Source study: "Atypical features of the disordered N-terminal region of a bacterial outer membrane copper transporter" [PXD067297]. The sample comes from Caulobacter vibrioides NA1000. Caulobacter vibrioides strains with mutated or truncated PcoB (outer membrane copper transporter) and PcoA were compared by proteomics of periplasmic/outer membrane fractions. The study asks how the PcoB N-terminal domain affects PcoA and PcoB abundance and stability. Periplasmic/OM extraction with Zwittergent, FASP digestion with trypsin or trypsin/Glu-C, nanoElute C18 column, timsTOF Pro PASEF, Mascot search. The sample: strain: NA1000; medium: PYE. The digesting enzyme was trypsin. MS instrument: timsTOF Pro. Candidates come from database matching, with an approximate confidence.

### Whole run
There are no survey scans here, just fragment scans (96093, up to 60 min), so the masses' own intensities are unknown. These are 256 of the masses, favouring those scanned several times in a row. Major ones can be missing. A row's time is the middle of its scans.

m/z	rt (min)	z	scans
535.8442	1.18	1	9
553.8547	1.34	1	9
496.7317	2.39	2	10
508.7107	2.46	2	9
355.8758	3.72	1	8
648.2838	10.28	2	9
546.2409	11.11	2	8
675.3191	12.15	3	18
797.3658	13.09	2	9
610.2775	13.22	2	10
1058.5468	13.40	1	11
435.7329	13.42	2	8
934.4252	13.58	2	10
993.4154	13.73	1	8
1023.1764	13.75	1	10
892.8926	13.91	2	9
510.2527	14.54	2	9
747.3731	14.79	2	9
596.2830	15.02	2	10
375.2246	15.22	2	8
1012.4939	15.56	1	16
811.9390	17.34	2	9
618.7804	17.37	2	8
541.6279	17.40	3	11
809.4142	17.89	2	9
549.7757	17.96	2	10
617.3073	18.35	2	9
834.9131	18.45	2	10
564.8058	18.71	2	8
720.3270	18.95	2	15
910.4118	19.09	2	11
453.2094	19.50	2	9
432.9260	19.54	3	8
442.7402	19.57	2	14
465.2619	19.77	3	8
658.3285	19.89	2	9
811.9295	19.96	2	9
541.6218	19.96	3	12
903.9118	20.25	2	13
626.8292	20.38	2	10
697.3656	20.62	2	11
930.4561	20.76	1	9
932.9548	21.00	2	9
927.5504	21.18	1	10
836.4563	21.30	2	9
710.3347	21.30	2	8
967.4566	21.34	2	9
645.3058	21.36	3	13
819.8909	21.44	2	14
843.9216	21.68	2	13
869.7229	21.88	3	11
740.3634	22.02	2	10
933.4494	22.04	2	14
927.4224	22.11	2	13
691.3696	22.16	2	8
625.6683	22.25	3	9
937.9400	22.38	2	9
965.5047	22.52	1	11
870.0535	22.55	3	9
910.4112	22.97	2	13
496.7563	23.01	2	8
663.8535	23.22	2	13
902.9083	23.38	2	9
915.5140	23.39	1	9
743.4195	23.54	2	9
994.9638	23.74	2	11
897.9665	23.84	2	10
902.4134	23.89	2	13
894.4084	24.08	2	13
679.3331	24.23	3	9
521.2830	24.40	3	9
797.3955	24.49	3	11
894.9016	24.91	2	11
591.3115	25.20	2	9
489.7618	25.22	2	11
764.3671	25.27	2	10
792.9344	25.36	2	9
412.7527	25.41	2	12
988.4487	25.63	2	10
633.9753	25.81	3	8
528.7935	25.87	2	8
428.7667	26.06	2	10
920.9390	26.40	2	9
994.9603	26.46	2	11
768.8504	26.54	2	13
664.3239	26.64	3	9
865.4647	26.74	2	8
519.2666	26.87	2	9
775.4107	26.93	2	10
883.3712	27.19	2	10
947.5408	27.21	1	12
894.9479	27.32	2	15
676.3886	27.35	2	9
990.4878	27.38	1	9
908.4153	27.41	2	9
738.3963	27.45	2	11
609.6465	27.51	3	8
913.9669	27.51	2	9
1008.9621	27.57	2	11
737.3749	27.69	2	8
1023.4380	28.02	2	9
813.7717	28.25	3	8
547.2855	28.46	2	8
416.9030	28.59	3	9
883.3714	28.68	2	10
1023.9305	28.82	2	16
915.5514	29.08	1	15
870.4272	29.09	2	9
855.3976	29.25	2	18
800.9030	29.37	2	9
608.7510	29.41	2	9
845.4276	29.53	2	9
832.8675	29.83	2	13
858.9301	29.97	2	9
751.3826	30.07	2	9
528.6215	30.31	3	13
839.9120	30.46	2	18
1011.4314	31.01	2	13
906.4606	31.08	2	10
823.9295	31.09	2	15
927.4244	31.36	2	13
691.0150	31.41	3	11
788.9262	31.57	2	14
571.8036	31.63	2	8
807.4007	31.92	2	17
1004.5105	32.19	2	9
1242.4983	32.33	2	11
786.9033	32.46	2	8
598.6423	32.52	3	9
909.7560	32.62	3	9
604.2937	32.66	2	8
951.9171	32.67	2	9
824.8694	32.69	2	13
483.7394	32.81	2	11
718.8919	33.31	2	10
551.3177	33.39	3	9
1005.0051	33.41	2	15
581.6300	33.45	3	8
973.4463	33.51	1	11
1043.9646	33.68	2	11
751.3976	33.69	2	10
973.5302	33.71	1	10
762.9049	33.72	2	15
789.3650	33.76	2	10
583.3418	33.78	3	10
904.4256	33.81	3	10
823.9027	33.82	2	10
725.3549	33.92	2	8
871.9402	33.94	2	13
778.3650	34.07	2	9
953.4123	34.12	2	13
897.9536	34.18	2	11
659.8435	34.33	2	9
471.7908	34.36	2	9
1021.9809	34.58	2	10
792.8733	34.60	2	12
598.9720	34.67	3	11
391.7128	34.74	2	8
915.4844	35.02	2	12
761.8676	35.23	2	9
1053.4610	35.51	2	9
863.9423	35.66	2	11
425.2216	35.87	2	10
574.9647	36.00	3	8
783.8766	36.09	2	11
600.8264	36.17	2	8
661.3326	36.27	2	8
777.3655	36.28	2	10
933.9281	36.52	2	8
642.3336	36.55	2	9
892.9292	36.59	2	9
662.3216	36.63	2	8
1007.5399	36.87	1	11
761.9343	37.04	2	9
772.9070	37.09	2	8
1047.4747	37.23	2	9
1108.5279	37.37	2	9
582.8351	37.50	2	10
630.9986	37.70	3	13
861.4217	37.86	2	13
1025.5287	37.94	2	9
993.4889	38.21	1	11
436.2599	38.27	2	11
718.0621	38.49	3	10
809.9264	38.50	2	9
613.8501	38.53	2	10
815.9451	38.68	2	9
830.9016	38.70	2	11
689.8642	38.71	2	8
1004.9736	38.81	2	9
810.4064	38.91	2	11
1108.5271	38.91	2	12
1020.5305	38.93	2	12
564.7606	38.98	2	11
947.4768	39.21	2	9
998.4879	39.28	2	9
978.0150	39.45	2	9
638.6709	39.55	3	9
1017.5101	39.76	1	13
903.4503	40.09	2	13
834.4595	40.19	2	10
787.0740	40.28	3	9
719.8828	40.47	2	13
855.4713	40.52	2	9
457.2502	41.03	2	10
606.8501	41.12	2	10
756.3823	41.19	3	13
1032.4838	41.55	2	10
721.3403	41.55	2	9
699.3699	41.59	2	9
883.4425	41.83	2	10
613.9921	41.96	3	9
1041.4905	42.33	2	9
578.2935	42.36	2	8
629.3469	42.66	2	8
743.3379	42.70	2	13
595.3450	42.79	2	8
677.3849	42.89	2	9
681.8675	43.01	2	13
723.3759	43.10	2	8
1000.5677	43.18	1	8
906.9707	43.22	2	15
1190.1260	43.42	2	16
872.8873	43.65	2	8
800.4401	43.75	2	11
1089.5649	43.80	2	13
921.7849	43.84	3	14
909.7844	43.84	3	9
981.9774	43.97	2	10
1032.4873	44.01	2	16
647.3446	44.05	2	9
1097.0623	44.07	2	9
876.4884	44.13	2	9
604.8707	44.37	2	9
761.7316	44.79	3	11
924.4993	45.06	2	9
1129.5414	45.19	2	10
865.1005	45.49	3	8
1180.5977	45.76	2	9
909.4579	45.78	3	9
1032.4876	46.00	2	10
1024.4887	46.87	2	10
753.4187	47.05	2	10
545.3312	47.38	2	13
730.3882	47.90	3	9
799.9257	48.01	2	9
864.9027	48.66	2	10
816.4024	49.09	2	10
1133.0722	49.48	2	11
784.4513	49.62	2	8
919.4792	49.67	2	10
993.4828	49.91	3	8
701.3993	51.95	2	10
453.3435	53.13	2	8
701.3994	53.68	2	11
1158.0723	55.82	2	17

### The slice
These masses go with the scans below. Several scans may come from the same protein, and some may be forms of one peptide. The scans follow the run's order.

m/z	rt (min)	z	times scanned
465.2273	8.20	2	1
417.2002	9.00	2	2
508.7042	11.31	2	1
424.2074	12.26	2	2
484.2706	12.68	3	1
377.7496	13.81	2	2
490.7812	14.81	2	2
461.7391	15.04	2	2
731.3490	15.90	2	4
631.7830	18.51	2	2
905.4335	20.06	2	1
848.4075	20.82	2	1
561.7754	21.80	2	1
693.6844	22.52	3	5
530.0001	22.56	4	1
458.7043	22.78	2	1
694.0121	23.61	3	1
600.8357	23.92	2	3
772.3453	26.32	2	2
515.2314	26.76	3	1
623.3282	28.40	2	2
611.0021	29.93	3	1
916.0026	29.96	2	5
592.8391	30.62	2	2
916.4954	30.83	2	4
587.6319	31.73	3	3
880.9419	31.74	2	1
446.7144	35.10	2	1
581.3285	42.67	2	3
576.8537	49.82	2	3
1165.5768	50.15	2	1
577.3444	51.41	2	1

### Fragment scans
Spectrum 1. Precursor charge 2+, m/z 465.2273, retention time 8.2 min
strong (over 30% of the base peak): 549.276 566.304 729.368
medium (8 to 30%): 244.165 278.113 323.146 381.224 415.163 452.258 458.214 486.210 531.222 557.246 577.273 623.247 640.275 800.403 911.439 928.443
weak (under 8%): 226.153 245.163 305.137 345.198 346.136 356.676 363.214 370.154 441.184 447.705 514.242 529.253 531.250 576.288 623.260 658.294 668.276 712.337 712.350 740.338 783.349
Best match: EAYNAHPK
How sure: very high
Other possibilities: none
Source protein: NAD/NADH-dependent eicosanoid dehydrogenase (CCNA_02095, A0A0H3C864)
Identified fragments:
- y2-H2O, 226.153
- y2, 244.165
- internal-YN, 278.113
- internal-NAH, 323.146
- b3-H2O, 346.136
- y6-NH3++, 356.676
- y3-H2O, 363.214
- y3, 381.224
- y4, 452.258
- internal-YNAH, 486.210
- b5-H2O, 531.222
- y5-NH3, 549.276
- y5, 566.304
- b6-H2O, 668.276
- y6-NH3, 712.337
- y6, 729.368
- b7, 783.349
- y7, 800.403

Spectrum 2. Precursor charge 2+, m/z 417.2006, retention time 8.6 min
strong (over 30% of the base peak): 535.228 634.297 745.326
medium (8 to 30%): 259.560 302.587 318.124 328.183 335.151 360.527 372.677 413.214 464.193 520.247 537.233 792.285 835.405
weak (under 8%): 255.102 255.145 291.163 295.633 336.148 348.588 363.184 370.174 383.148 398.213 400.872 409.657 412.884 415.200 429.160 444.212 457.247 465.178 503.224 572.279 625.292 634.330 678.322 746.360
Best match: AQVAEC(+57.02)R
How sure: moderate
Other possibilities: none
Source protein: PKHD-type hydroxylase CC_0027 (CC_0027, Q9AC39), if the peptide is right
Identified fragments:
- y2-NH3, 318.124
- y2, 335.151
- y6-H2O++, 372.677
- y3, 464.193
- y4, 535.228
- y5, 634.297
- y6-NH3, 745.326

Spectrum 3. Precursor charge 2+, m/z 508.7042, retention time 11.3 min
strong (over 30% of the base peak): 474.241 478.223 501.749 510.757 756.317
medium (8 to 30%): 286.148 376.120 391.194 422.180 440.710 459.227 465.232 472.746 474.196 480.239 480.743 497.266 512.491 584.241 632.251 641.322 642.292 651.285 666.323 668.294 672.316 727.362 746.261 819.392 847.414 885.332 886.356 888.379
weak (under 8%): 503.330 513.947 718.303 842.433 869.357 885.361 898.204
Best match: MEDYSESR
How sure: very high
Other possibilities: none
Source protein: Photosensory histidine protein kinase LovK (lovK, A0A0H3C379)
Identified fragments:
- b3, 376.120
- y3, 391.194
- y4, 478.223
- y6, 756.317
- y7, 885.361

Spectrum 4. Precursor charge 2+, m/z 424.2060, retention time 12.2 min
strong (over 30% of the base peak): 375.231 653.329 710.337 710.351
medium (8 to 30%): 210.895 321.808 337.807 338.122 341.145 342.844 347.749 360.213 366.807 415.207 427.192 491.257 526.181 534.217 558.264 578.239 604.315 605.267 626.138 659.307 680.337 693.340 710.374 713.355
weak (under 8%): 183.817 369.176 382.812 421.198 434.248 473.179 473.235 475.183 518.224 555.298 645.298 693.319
Best match: HGYDLSR
How sure: high
Other possibilities: none
Source protein: PadR-family transcriptional regulator (CCNA_03287, A0A0H3CCX3)
Identified fragments:
- y3, 375.231
- parent-H2O++, 415.207
- b4, 473.179
- y4-NH3, 473.235
- y5, 653.329
- y6-NH3, 693.319
- y6, 710.351

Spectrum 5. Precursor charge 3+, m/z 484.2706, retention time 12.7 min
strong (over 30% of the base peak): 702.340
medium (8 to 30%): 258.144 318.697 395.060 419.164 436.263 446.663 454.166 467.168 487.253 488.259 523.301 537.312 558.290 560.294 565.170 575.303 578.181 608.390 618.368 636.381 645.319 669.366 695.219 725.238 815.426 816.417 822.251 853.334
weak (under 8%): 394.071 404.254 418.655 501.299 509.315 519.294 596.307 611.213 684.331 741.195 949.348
Best match: LKGHTVIGSAGGPEK
How sure: very high
Other possibilities: none
Source protein: NAD/NADH-dependent eicosanoid dehydrogenase (CCNA_02095, A0A0H3C864)
Identified fragments:
- y2-H2O, 258.144
- b6++, 318.697
- b4, 436.263
- y5, 487.253
- b5-H2O, 519.294
- b5, 537.312
- y6, 558.290
- y13-H2O++, 596.307
- a6, 608.390
- b6-H2O, 618.368
- b6, 636.381
- y7, 645.319
- y14++, 669.366
- y8-H2O, 684.331
- y8, 702.340
- y9, 815.426

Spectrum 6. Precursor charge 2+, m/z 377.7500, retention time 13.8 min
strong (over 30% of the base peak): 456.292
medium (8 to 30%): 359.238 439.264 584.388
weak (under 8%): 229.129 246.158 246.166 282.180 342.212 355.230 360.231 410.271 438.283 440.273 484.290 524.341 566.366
Best match: GLKPLAR
How sure: very high
Other possibilities: none
Source protein: Acetyl-CoA acetyltransferase (CCNA_00544, A0A0H3C5Q0)
Identified fragments:
- y2-NH3, 229.129
- y2, 246.158
- b5-H2O++, 246.166
- b3-NH3, 282.180
- y3-NH3, 342.212
- y3, 359.238
- y4-H2O, 438.283
- y4-NH3, 439.264
- y4, 456.292
- y5, 584.388

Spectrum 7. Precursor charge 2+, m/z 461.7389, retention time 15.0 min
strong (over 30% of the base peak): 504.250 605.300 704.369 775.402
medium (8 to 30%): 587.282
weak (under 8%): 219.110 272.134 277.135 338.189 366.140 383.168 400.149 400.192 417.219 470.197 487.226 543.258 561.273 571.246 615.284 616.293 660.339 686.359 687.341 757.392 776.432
Best match: FAVTSQNR
How sure: very high
Other possibilities: none
Source protein: Acetyl-CoA acetyltransferase (CCNA_00544, A0A0H3C5Q0)
Identified fragments:
- b2, 219.110
- y2-NH3, 272.134
- y3-NH3, 400.192
- y3, 417.219
- y4-NH3, 487.226
- y4, 504.250
- y5-H2O, 587.282
- y5, 605.300
- y6-H2O, 686.359
- y6-NH3, 687.341
- y6, 704.369
- y7-H2O, 757.392
- y7, 775.402

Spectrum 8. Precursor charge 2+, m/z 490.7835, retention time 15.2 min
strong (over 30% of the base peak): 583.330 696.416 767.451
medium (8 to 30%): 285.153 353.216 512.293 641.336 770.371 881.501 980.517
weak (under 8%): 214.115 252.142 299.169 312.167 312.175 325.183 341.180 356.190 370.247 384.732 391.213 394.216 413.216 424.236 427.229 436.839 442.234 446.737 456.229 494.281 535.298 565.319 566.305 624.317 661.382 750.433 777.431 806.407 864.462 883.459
Best match: VNAIATVHR
How sure: very high
Other possibilities: none
Source protein: Photosensory histidine protein kinase LovK (lovK, A0A0H3C379)
Identified fragments:
- b2, 214.115
- b3, 285.153
- internal-NAI, 299.169
- y2, 312.175
- y3-NH3, 394.216
- y4-H2O, 494.281
- y4, 512.293
- y5-H2O, 565.319
- y5-NH3, 566.305
- y5, 583.330
- y6, 696.416
- y7-NH3, 750.433
- y7, 767.451
- y8-NH3, 864.462
- y8, 881.501

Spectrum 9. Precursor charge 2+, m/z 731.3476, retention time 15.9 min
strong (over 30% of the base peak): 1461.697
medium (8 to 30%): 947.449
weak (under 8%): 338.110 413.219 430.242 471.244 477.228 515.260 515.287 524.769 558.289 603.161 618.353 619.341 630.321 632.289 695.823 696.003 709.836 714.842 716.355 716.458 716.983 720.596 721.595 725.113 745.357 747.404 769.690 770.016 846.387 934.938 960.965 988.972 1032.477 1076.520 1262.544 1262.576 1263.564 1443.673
Best match: AKWETTDAEPGTR
How sure: very high
Other possibilities: none
Source protein: Photosensory histidine protein kinase LovK (lovK, A0A0H3C379)
Identified fragments:
- y4-NH3, 413.219
- y4, 430.242
- b4, 515.260
- y6, 630.321
- y12++, 695.823
- y7, 745.357
- y8, 846.387
- y9, 947.449
- b9, 1032.477
- y11, 1262.576
- parent, 1461.697

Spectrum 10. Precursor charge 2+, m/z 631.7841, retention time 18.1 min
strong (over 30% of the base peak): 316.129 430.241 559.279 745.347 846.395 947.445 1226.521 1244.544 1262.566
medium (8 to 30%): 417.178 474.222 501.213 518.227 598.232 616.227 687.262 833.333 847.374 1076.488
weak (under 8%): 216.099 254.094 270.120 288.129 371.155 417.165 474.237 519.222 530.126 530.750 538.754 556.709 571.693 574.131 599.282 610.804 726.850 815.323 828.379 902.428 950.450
Against scan 9, this peptide measures about 199.13 Da lighter. Recurring here: scan 9's y4, y7, y8 and y9. Moved by the same mass: that scan's b4 to 316.129 (b2 here), b9 to 833.333 (b7 here).
Best match: WETTDAEPGTR
How sure: very high
Other possibilities: none
Source protein: Photosensory histidine protein kinase LovK (lovK, A0A0H3C379)
Identified fragments:
- b2, 316.129
- internal-TDAE, 417.165
- b3, 417.178
- y4, 430.241
- y9++, 474.222
- b4, 518.227
- y10++, 538.754
- y5, 559.279
- y7, 745.347
- b7-H2O, 815.323
- y8-H2O, 828.379
- b7, 833.333
- y8, 846.395
- y9, 947.445
- y10, 1076.488
- parent, 1262.566

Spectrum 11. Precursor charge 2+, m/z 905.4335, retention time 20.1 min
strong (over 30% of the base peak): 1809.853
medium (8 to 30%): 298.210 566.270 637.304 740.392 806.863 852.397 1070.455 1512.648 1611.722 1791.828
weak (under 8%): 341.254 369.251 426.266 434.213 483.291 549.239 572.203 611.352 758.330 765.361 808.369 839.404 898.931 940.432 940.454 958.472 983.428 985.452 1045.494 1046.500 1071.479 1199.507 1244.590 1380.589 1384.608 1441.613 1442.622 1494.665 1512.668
Best match: VVVAGGQESMSQAPHAQN
How sure: very high
Other possibilities: none
Source protein: Acetyl-CoA acetyltransferase (CCNA_00544, A0A0H3C5Q0)
Identified fragments:
- b3, 298.210
- a4, 341.254
- b4, 369.251
- b5, 426.266
- internal-QAPH, 434.213
- b6, 483.291
- y5-NH3, 549.239
- y5, 566.270
- b7, 611.352
- y6, 637.304
- b8, 740.392
- y7, 765.361
- b17++, 839.404
- y8, 852.397
- b10-H2O, 940.454
- b10, 958.472
- y9, 983.428
- b11, 1045.494
- b11 iso1, 1046.500
- y10, 1070.455
- y11, 1199.507
- b13, 1244.590
- y13, 1384.608
- y14, 1441.613
- y14 iso1, 1442.622
- y15, 1512.648
- y16, 1611.722
- parent, 1809.853

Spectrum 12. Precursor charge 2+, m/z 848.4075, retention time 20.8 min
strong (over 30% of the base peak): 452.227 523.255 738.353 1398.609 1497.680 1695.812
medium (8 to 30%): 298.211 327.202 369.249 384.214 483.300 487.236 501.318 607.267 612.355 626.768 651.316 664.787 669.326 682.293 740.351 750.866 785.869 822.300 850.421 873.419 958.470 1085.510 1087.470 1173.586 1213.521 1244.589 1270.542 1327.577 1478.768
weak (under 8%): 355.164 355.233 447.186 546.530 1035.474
Relative to scan 11, the neutral mass is about 114.05 Da lighter. Recurring here: scan 11's b3, b4, b6, b10 and b13. Moved by the same mass: scan 11's y5 to 452.227 (y4 here), y6 to 523.255 (y5 here), y7 to 651.316 (y6 here), y8 to 738.353 (y7 here), y13 to 1270.542 (y12 here).
Best match: VVVAGGQESMSQAPHAQ
How sure: very high
Other possibilities: none
Source protein: Acetyl-CoA acetyltransferase (CCNA_00544, A0A0H3C5Q0)
Identified fragments:
- b3, 298.211
- internal-VVAG, 327.202
- b4, 369.249
- y4, 452.227
- b6, 483.300
- y5, 523.255
- y11++, 607.267
- y12-H2O++, 626.768
- y6, 651.316
- y7, 738.353
- b10, 958.470
- y11, 1213.521
- b13, 1244.589
- y12, 1270.542
- y13, 1327.577
- y14, 1398.609
- y15, 1497.680
- parent, 1695.812

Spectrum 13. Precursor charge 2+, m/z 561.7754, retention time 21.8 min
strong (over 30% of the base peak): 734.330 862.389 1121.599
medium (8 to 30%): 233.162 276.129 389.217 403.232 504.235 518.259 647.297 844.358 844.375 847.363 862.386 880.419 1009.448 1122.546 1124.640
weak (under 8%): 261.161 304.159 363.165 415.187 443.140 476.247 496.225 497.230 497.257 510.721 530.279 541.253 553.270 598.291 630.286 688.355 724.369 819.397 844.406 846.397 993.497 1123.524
Best match: LFQSEDVER
How sure: very high
Other possibilities: none
Source protein: Photosensory histidine protein kinase LovK (lovK, A0A0H3C379)
Identified fragments:
- a2, 233.162
- b2, 261.161
- y2, 304.159
- internal-FQS, 363.165
- b3, 389.217
- y3, 403.232
- b4, 476.247
- y8-H2O++, 496.225
- y4, 518.259
- parent-NH3++, 553.270
- y5-NH3, 630.286
- y5, 647.297
- y6, 734.330
- b7, 819.397
- y7-H2O, 844.375
- y7, 862.389
- y8, 1009.448
- parent, 1122.546

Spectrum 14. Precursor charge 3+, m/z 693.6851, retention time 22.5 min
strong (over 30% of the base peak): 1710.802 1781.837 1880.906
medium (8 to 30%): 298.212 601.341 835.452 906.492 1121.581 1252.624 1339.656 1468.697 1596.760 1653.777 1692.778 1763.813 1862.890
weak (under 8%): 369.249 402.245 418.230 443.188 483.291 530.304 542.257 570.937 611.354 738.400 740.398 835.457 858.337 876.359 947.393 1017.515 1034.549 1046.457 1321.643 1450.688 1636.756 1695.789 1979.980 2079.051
Against scan 11, this peptide measures about 269.18 Da heavier. Recurring here: scan 11's b3, b4, b6, b7 and b8. Moved by the same mass: that scan's y5 to 835.452 (y7 here), y6 to 906.492 (y8 here), y7 to 1034.549 (y9 here), y8 to 1121.581 (y10 here), y9 to 1252.624 (y11 here).
Best match: VVVAGGQESMSQAPHAQNLR
How sure: very high
Other possibilities: none
Source protein: Acetyl-CoA acetyltransferase (CCNA_00544, A0A0H3C5Q0)
Identified fragments:
- b3, 298.212
- b4, 369.249
- y3, 402.245
- y7++, 418.230
- b6, 483.291
- y4, 530.304
- y5, 601.341
- b7, 611.354
- y6, 738.400
- b8, 740.398
- y7, 835.452
- y8, 906.492
- y9-NH3, 1017.515
- y9, 1034.549
- y10, 1121.581
- y11, 1252.624
- y12-H2O, 1321.643
- y12, 1339.656
- y13-H2O, 1450.688
- y13, 1468.697
- y14, 1596.760
- y15-NH3, 1636.756
- y15, 1653.777
- y16-H2O, 1692.778
- y16, 1710.802
- y17-H2O, 1763.813
- y17, 1781.837
- y18-H2O, 1862.890
- y18, 1880.906
- y19, 1979.980
- parent, 2079.051

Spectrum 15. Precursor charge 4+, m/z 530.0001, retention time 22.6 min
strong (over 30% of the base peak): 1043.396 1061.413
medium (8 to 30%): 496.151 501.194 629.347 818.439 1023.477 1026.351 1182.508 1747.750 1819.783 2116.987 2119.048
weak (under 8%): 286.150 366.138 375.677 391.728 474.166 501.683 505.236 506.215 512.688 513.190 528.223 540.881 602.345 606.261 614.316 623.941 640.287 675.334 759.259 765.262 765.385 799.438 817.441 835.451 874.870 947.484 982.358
Best match: VVVAGGQESMSQAPHAQNLR with a calcium ion in place of two protons (+37.947 Da); the site is not settled
How sure: low
Other possibilities: none
Source protein: Acetyl-CoA acetyltransferase (CCNA_00544, A0A0H3C5Q0), if the peptide is right
Identified fragments:
- y19++++, 505.236
- y18+++, 640.287
- y7-NH3, 818.439
- y7, 835.451
- y16++, 874.870
- y17, 1819.783
- parent, 2116.987

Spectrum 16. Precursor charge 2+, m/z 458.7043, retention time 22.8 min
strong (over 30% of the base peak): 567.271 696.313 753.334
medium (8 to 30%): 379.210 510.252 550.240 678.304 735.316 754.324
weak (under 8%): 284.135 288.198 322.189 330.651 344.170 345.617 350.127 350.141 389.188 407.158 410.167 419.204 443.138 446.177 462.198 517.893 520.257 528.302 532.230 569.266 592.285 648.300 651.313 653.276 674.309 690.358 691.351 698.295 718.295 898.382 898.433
Best match: YGEGMGFR
How sure: very high
Other possibilities: none
Source protein: PKHD-type hydroxylase CC_0027 (CC_0027, Q9AC39)
Identified fragments:
- y5++, 284.135
- y2, 322.189
- b3, 350.141
- y3, 379.210
- b4, 407.158
- y4, 510.252
- y5-NH3, 550.240
- y5, 567.271
- y6-H2O, 678.304
- y6, 696.313
- y7-H2O, 735.316
- y7, 753.334

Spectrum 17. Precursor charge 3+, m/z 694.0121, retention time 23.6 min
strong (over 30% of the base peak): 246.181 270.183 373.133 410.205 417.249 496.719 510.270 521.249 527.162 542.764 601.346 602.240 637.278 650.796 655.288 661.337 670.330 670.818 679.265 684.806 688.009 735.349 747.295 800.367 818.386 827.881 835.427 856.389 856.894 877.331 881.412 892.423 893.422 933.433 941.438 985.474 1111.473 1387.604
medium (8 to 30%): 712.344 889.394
Best match: VVVAGGQESMSQ(+0.98)APHAQNLR
How sure: low
Other possibilities: VVVAGGQ(+0.98)ESMSQAPHAQNLR - very low; VVVAGGQESMSQAPHAQN(+0.98)LR - very low
Localization is not certain.
Source protein: Acetyl-CoA acetyltransferase (CCNA_00544, A0A0H3C5Q0), if the peptide is right
Identified fragments (top candidate):
- y5, 601.346
- y12++, 670.818
- parent-H2O+++, 688.009
- y13++, 735.349
- y15++, 827.881
- y16++, 856.389
- y16++ iso1, 856.894
- y18++, 941.438

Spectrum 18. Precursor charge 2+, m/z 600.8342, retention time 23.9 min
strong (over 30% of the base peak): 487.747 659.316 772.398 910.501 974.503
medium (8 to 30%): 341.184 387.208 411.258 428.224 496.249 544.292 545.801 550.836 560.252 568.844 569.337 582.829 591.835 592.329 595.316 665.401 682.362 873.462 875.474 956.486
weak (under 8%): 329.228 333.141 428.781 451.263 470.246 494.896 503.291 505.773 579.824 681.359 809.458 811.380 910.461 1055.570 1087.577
Best match: ILTTLVHEM(+15.99)K
How sure: very high
Other possibilities: none
Source protein: Acetyl-CoA acetyltransferase (CCNA_00544, A0A0H3C5Q0)
Identified fragments:
- b4-H2O, 411.258
- y7-H2O++, 428.224
- internal-TLVH, 451.263
- y8++, 487.747
- y4-CH4SO, 496.249
- y9++, 544.292
- y4, 560.252
- parent-H2O++, 591.835
- parent-NH3++, 592.329
- y5-CH4SO, 595.316
- y5, 659.316
- y6, 772.398
- y7, 873.462
- y8-CH4SO, 910.501
- y8-H2O, 956.486
- y8, 974.503
- y9, 1087.577

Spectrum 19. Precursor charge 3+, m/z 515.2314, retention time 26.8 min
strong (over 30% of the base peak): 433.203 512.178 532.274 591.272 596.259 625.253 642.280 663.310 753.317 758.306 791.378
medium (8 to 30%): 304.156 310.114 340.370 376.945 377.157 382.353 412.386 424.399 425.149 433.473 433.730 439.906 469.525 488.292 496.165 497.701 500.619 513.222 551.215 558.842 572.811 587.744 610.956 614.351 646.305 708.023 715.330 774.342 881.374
Best match: DHSDGLQQMVEER
How sure: very high
Other possibilities: none
Source protein: Photosensory histidine protein kinase LovK (lovK, A0A0H3C379)
Identified fragments:
- y2, 304.156
- b7++, 377.157
- y3, 433.203
- b9-H2O++, 497.701
- b5, 512.178
- y4, 532.274
- b6, 625.253
- y11++, 646.305
- y5, 663.310
- b7, 753.317
- y6-NH3, 774.342
- y6, 791.378
- b8, 881.374

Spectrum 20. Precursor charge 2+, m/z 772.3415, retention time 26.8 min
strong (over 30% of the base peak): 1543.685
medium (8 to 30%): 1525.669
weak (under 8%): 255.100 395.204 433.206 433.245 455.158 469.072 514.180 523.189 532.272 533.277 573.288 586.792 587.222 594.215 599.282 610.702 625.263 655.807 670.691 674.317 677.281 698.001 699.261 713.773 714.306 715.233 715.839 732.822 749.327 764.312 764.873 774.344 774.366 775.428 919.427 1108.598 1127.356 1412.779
The same neutral mass as scan 19, in a different charge state and at about the same time. The peaks in common include that scan's b6, y3 and y4.
Best match: DHSDGLQQMVEER
How sure: high
Other possibilities: none
Source protein: Photosensory histidine protein kinase LovK (lovK, A0A0H3C379)
Identified fragments:
- y3, 433.206
- b4, 455.158
- y4, 532.272
- b6, 625.263
- y6-NH3, 774.344
- y7, 919.427
- parent, 1543.685

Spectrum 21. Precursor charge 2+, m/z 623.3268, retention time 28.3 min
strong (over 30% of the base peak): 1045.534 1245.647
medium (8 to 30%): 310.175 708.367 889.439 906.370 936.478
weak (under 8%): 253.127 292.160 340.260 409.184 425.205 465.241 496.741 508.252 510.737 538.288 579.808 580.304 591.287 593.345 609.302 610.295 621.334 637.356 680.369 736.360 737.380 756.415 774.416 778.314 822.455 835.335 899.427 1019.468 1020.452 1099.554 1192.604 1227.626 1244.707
Best match: SIGVDHVIDYK
How sure: very high
Other possibilities: none
Source protein: NAD/NADH-dependent eicosanoid dehydrogenase (CCNA_02095, A0A0H3C864)
Identified fragments:
- y2, 310.175
- internal-GVDH, 409.184
- y3, 425.205
- y4, 538.288
- y10++, 579.808
- b6-H2O, 591.287
- b6, 609.302
- y5, 637.356
- a7, 680.369
- b7, 708.367
- y6-H2O, 756.415
- y6, 774.416
- y7, 889.439
- b9, 936.478
- y9, 1045.534
- b10, 1099.554
- parent, 1245.647

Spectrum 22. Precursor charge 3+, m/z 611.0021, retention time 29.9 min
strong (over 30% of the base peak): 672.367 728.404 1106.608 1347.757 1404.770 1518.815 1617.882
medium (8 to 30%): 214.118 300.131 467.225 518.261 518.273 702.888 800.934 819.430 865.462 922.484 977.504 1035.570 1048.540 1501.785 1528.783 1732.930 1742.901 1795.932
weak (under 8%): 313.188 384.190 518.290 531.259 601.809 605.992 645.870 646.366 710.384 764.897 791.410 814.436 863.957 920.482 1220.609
Best match: VNVNGGAIAIGHPIGASGAR
How sure: very high
Other possibilities: none
Source protein: Acetyl-CoA acetyltransferase (CCNA_00544, A0A0H3C5Q0)
Identified fragments:
- b2, 214.118
- internal-NGGA, 300.131
- b3, 313.188
- b5-NH3, 467.225
- y6, 518.273
- y11++, 518.290
- y14++, 645.870
- y16++, 702.888
- y8-H2O, 710.384
- y8, 728.404
- y18-NH3++, 800.934
- y9, 865.462
- y10, 922.484
- y11, 1035.570
- y12, 1106.608
- y15, 1347.757
- y16, 1404.770
- y17-NH3, 1501.785
- y17, 1518.815
- y18, 1617.882
Likely co-fragmented peptide: TAAGTFPSIAER (2+, m/z 610.82): y6 672.367, y8 920.482, y9 977.504, y10 1048.540

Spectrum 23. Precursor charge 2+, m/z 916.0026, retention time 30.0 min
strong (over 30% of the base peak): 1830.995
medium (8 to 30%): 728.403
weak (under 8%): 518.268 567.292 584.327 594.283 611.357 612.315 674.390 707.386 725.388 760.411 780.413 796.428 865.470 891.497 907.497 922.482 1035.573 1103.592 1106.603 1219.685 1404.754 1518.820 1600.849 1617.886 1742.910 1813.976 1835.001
The same neutral mass as scan 22, in a different charge state and at about the same time. The peaks in common include scan 22's y8, y9, y10, y11, y12, y16, y17 and y18.
Best match: VNVNGGAIAIGHPIGASGAR
How sure: very high
Other possibilities: none
Source protein: Acetyl-CoA acetyltransferase (CCNA_00544, A0A0H3C5Q0)
Identified fragments:
- y6, 518.268
- b7, 612.315
- y15++, 674.390
- b8-H2O, 707.386
- b8, 725.388
- y8, 728.403
- b9, 796.428
- y9, 865.470
- b10-H2O, 891.497
- parent-NH3++, 907.497
- y10, 922.482
- y11, 1035.573
- b12, 1103.592
- y12, 1106.603
- y13, 1219.685
- y16, 1404.754
- y17, 1518.820
- y18-NH3, 1600.849
- y18, 1617.886
- parent, 1830.995

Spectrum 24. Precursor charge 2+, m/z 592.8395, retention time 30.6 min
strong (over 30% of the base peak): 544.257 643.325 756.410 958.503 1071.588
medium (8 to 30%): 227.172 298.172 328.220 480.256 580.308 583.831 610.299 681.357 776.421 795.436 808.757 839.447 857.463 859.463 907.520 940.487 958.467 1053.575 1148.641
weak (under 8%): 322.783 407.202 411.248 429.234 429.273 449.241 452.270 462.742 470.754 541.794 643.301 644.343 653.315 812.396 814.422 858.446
Against scan 18, the neutral mass is about 15.99 Da lighter. Moved by the same mass: that scan's y4 to 544.257, y5 to 643.325, y6 to 756.410, y7 to 857.463, y8 to 958.503.
Best match: ILTTLVHEMK
How sure: very high
Other possibilities: none
Source protein: Acetyl-CoA acetyltransferase (CCNA_00544, A0A0H3C5Q0)
Identified fragments:
- b2, 227.172
- b3, 328.220
- y3, 407.202
- y7++, 429.234
- b4, 429.273
- y8-H2O++, 470.754
- y4, 544.257
- parent-H2O++, 583.831
- y5, 643.325
- y6, 756.410
- y7-H2O, 839.447
- y7, 857.463
- b8, 907.520
- y8-H2O, 940.487
- y8, 958.503
- y9-H2O, 1053.575
- y9, 1071.588

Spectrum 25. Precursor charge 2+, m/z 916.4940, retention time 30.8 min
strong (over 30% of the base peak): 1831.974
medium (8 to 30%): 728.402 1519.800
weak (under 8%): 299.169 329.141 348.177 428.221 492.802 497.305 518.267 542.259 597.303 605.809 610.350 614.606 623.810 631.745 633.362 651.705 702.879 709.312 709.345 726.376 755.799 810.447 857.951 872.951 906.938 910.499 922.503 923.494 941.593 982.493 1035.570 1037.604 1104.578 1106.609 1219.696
Against scan 23, this peptide measures about 0.98 Da heavier. Recurring here: scan 23's y6, y8, y11, y12 and y13. Shifted by that mass: scan 23's b8 to 726.376, b12 to 1104.578, y17 to 1519.800.
Best match: VNVN(+0.98)GGAIAIGHPIGASGAR
How sure: high
Other possibilities: none
Source protein: Acetyl-CoA acetyltransferase (CCNA_00544, A0A0H3C5Q0)
Identified fragments:
- internal-GGAI, 299.169
- b4, 428.221
- y6, 518.267
- b6, 542.259
- y13++, 610.350
- y16++, 702.879
- b8-NH3, 709.345
- b8, 726.376
- y8, 728.402
- y19-H2O++, 857.951
- b10, 910.499
- y11, 1035.570
- b12, 1104.578
- y12, 1106.609
- y13, 1219.696
- y17, 1519.800
- parent, 1831.974

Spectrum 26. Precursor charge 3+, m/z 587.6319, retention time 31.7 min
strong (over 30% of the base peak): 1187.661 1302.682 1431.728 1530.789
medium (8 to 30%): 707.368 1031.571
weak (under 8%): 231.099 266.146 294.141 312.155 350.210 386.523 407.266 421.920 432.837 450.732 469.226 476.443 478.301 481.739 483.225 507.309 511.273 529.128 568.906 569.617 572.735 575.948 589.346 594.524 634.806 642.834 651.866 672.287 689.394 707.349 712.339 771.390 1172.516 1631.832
Best match: ETVEDGVDRAPNAFLK
How sure: very high
Other possibilities: none
Source protein: NAD/NADH-dependent eicosanoid dehydrogenase (CCNA_02095, A0A0H3C864)
Identified fragments:
- b2, 231.099
- b3-H2O, 312.155
- y3, 407.266
- y4, 478.301
- y12-H2O++, 642.834
- y6, 689.394
- y13-H2O++, 707.368
- y9, 1031.571
- y11, 1187.661
- y12, 1302.682
- y13, 1431.728
- y14, 1530.789
- y15, 1631.832

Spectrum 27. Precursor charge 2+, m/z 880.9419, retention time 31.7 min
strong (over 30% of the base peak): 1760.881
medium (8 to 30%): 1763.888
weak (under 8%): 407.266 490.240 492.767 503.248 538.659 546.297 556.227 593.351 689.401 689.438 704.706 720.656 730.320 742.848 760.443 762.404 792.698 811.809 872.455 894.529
Best match: ETVEDGVDRAPNAFLK
How sure: high
Other possibilities: none
Source protein: NAD/NADH-dependent eicosanoid dehydrogenase (CCNA_02095, A0A0H3C864)
Identified fragments:
- y3, 407.266
- b5-H2O, 556.227
- y6, 689.401
- b7, 730.320
- b14-NH3++, 742.848
- y7, 760.443
- parent, 1760.881

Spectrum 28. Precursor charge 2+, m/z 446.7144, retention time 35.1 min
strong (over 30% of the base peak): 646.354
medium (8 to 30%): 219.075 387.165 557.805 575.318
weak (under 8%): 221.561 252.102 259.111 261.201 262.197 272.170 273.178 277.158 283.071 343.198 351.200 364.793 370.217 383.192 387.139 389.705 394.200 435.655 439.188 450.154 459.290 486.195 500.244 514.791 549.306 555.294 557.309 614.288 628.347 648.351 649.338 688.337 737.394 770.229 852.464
Best match: DMAEWIK
How sure: high
Other possibilities: none
Source protein: NAD/NADH-dependent eicosanoid dehydrogenase (CCNA_02095, A0A0H3C864)
Identified fragments:
- internal-AEW, 387.165
- y4-H2O, 557.309
- y4, 575.318
- y5-H2O, 628.347
- y5, 646.354

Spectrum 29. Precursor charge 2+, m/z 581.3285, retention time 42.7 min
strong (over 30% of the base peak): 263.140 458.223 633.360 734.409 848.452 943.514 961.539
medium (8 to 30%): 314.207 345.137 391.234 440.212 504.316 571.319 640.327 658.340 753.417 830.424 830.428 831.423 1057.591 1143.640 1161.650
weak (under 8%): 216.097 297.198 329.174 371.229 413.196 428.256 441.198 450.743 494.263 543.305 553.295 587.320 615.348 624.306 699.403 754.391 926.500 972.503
Best match: no confident match

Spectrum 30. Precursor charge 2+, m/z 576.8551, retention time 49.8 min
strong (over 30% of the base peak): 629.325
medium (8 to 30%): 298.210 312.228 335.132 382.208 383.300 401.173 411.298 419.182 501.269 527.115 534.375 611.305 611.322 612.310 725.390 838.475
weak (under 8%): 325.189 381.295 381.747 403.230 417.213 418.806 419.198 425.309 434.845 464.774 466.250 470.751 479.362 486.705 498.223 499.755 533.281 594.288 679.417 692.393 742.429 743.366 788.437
Best match: VVVLLPINGTQ
How sure: high
Other possibilities: none
Source protein: Photosensory histidine protein kinase LovK (lovK, A0A0H3C379)
Identified fragments:
- b3, 298.210
- internal-VVL, 312.228
- internal-PIN, 325.189
- internal-PING, 382.208
- a4, 383.300
- y4-H2O, 401.173
- b4, 411.298
- y4, 419.182
- internal-VVLL, 425.309
- y6-H2O, 611.322
- y6-NH3, 612.310
- y6, 629.325
- y7-NH3, 725.390
- y8-NH3, 838.475

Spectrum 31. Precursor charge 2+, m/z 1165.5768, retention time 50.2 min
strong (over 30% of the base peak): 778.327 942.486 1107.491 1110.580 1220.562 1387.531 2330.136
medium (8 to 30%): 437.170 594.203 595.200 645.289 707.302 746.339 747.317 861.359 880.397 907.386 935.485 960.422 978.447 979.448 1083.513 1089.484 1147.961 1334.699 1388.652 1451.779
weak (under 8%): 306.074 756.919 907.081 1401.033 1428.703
Best match: DSDFELATVELPAPGDGEIQVK
How sure: high
Other possibilities: none
Source protein: NAD/NADH-dependent eicosanoid dehydrogenase (CCNA_02095, A0A0H3C864)
Identified fragments:
- b5, 594.203
- b6, 707.302
- b7, 778.327
- b8-H2O, 861.359
- y9, 942.486
- b9-H2O, 960.422
- b9, 978.447
- b9 iso1, 979.448
- b10-H2O, 1089.484
- b10, 1107.491
- y11, 1110.580
- b11, 1220.562
- y13-H2O, 1334.699
- b13, 1388.652
- y14, 1451.779
- parent, 2330.136

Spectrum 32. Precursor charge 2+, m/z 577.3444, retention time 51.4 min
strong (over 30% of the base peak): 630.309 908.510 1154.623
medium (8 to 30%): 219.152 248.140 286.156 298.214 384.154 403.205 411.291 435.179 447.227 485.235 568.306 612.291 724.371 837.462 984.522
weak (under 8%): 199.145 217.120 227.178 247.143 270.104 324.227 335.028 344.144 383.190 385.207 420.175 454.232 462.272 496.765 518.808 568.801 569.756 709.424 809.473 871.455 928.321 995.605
Best match: VVVLLPIN(+0.98)GTQ
How sure: high
Other possibilities: VVVLLPINGTQ(+0.98) - very low
Localization is not certain.
Source protein: Photosensory histidine protein kinase LovK (lovK, A0A0H3C379)
Identified fragments (top candidate):
- b2, 199.145
- b3, 298.214
- internal-LLP, 324.227
- y4, 420.175
- y6, 630.309

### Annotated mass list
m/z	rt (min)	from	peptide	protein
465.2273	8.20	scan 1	EAYNAHPK	NAD/NADH-dependent eicosanoid dehydrogenase (A0A0H3C864)
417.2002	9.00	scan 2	AQVAEC(+57.02)R (uncertain)	CC_0027, if the peptide is right
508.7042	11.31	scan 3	MEDYSESR	lovK
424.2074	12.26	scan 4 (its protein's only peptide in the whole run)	HGYDLSR	PadR-family transcriptional regulator (A0A0H3CCX3) (rests on one peptide)
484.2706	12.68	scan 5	LKGHTVIGSAGGPEK	NAD/NADH-dependent eicosanoid dehydrogenase (A0A0H3C864)
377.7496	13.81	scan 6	GLKPLAR	Acetyl-CoA acetyltransferase (A0A0H3C5Q0)
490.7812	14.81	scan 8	VNAIATVHR	lovK
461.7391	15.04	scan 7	FAVTSQNR	Acetyl-CoA acetyltransferase (A0A0H3C5Q0)
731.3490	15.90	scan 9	AKWETTDAEPGTR	lovK
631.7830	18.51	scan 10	WETTDAEPGTR	lovK
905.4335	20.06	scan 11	VVVAGGQESMSQAPHAQN	Acetyl-CoA acetyltransferase (A0A0H3C5Q0)
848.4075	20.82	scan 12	VVVAGGQESMSQAPHAQ	Acetyl-CoA acetyltransferase (A0A0H3C5Q0)
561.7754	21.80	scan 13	LFQSEDVER	lovK
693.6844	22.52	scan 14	VVVAGGQESMSQAPHAQNLR	Acetyl-CoA acetyltransferase (A0A0H3C5Q0)
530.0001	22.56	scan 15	VVVAGGQESMSQAPHAQNLR with a calcium ion in place of two protons (+37.947 Da); the site is not settled (only a guess)	Acetyl-CoA acetyltransferase (A0A0H3C5Q0), if the peptide is right
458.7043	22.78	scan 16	YGEGMGFR	CC_0027
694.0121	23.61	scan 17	VVVAGGQESMSQ(+0.98)APHAQNLR (uncertain)	Acetyl-CoA acetyltransferase (A0A0H3C5Q0), if the peptide is right
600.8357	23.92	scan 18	ILTTLVHEM(+15.99)K	Acetyl-CoA acetyltransferase (A0A0H3C5Q0)
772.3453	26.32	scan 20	DHSDGLQQMVEER	lovK
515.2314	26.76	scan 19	DHSDGLQQMVEER	lovK
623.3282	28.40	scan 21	SIGVDHVIDYK	NAD/NADH-dependent eicosanoid dehydrogenase (A0A0H3C864)
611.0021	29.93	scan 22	VNVNGGAIAIGHPIGASGAR	Acetyl-CoA acetyltransferase (A0A0H3C5Q0)
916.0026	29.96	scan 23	VNVNGGAIAIGHPIGASGAR	Acetyl-CoA acetyltransferase (A0A0H3C5Q0)
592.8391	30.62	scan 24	ILTTLVHEMK	Acetyl-CoA acetyltransferase (A0A0H3C5Q0)
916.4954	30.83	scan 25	VNVN(+0.98)GGAIAIGHPIGASGAR	Acetyl-CoA acetyltransferase (A0A0H3C5Q0)
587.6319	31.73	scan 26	ETVEDGVDRAPNAFLK	NAD/NADH-dependent eicosanoid dehydrogenase (A0A0H3C864)
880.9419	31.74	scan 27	ETVEDGVDRAPNAFLK	NAD/NADH-dependent eicosanoid dehydrogenase (A0A0H3C864)
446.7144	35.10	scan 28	DMAEWIK	NAD/NADH-dependent eicosanoid dehydrogenase (A0A0H3C864)
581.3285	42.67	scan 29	unassigned	-
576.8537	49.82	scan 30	VVVLLPINGTQ	lovK
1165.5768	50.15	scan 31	DSDFELATVELPAPGDGEIQVK	NAD/NADH-dependent eicosanoid dehydrogenase (A0A0H3C864)
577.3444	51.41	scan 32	VVVLLPIN(+0.98)GTQ (site uncertain)	lovK

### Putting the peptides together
- Scans 1, 5, 21, 26, 27, 28 and 31: 6 peptides of NAD/NADH-dependent eicosanoid dehydrogenase (CCNA_02095, A0A0H3C864). These scans cover residues 19-40, 100-107, 176-190, 196-206, 297-303 and 311-326 of its 341 residues.
- Scans 3, 8, 9, 10, 13, 19, 20, 30 and 32: 7 peptides of Photosensory histidine protein kinase LovK (lovK, A0A0H3C379). These scans cover residues 1-8, 148-160, 216-224, 226-234 and 345-368 of its 368 residues.
- Scans 6, 7, 11, 12, 14, 18, 22, 23, 24 and 25: 7 peptides of Acetyl-CoA acetyltransferase (CCNA_00544, A0A0H3C5Q0). These scans cover residues 109-128, 177-184, 267-273 and 336-365 of its 391 residues. Scans 15 and 17 may belong here too.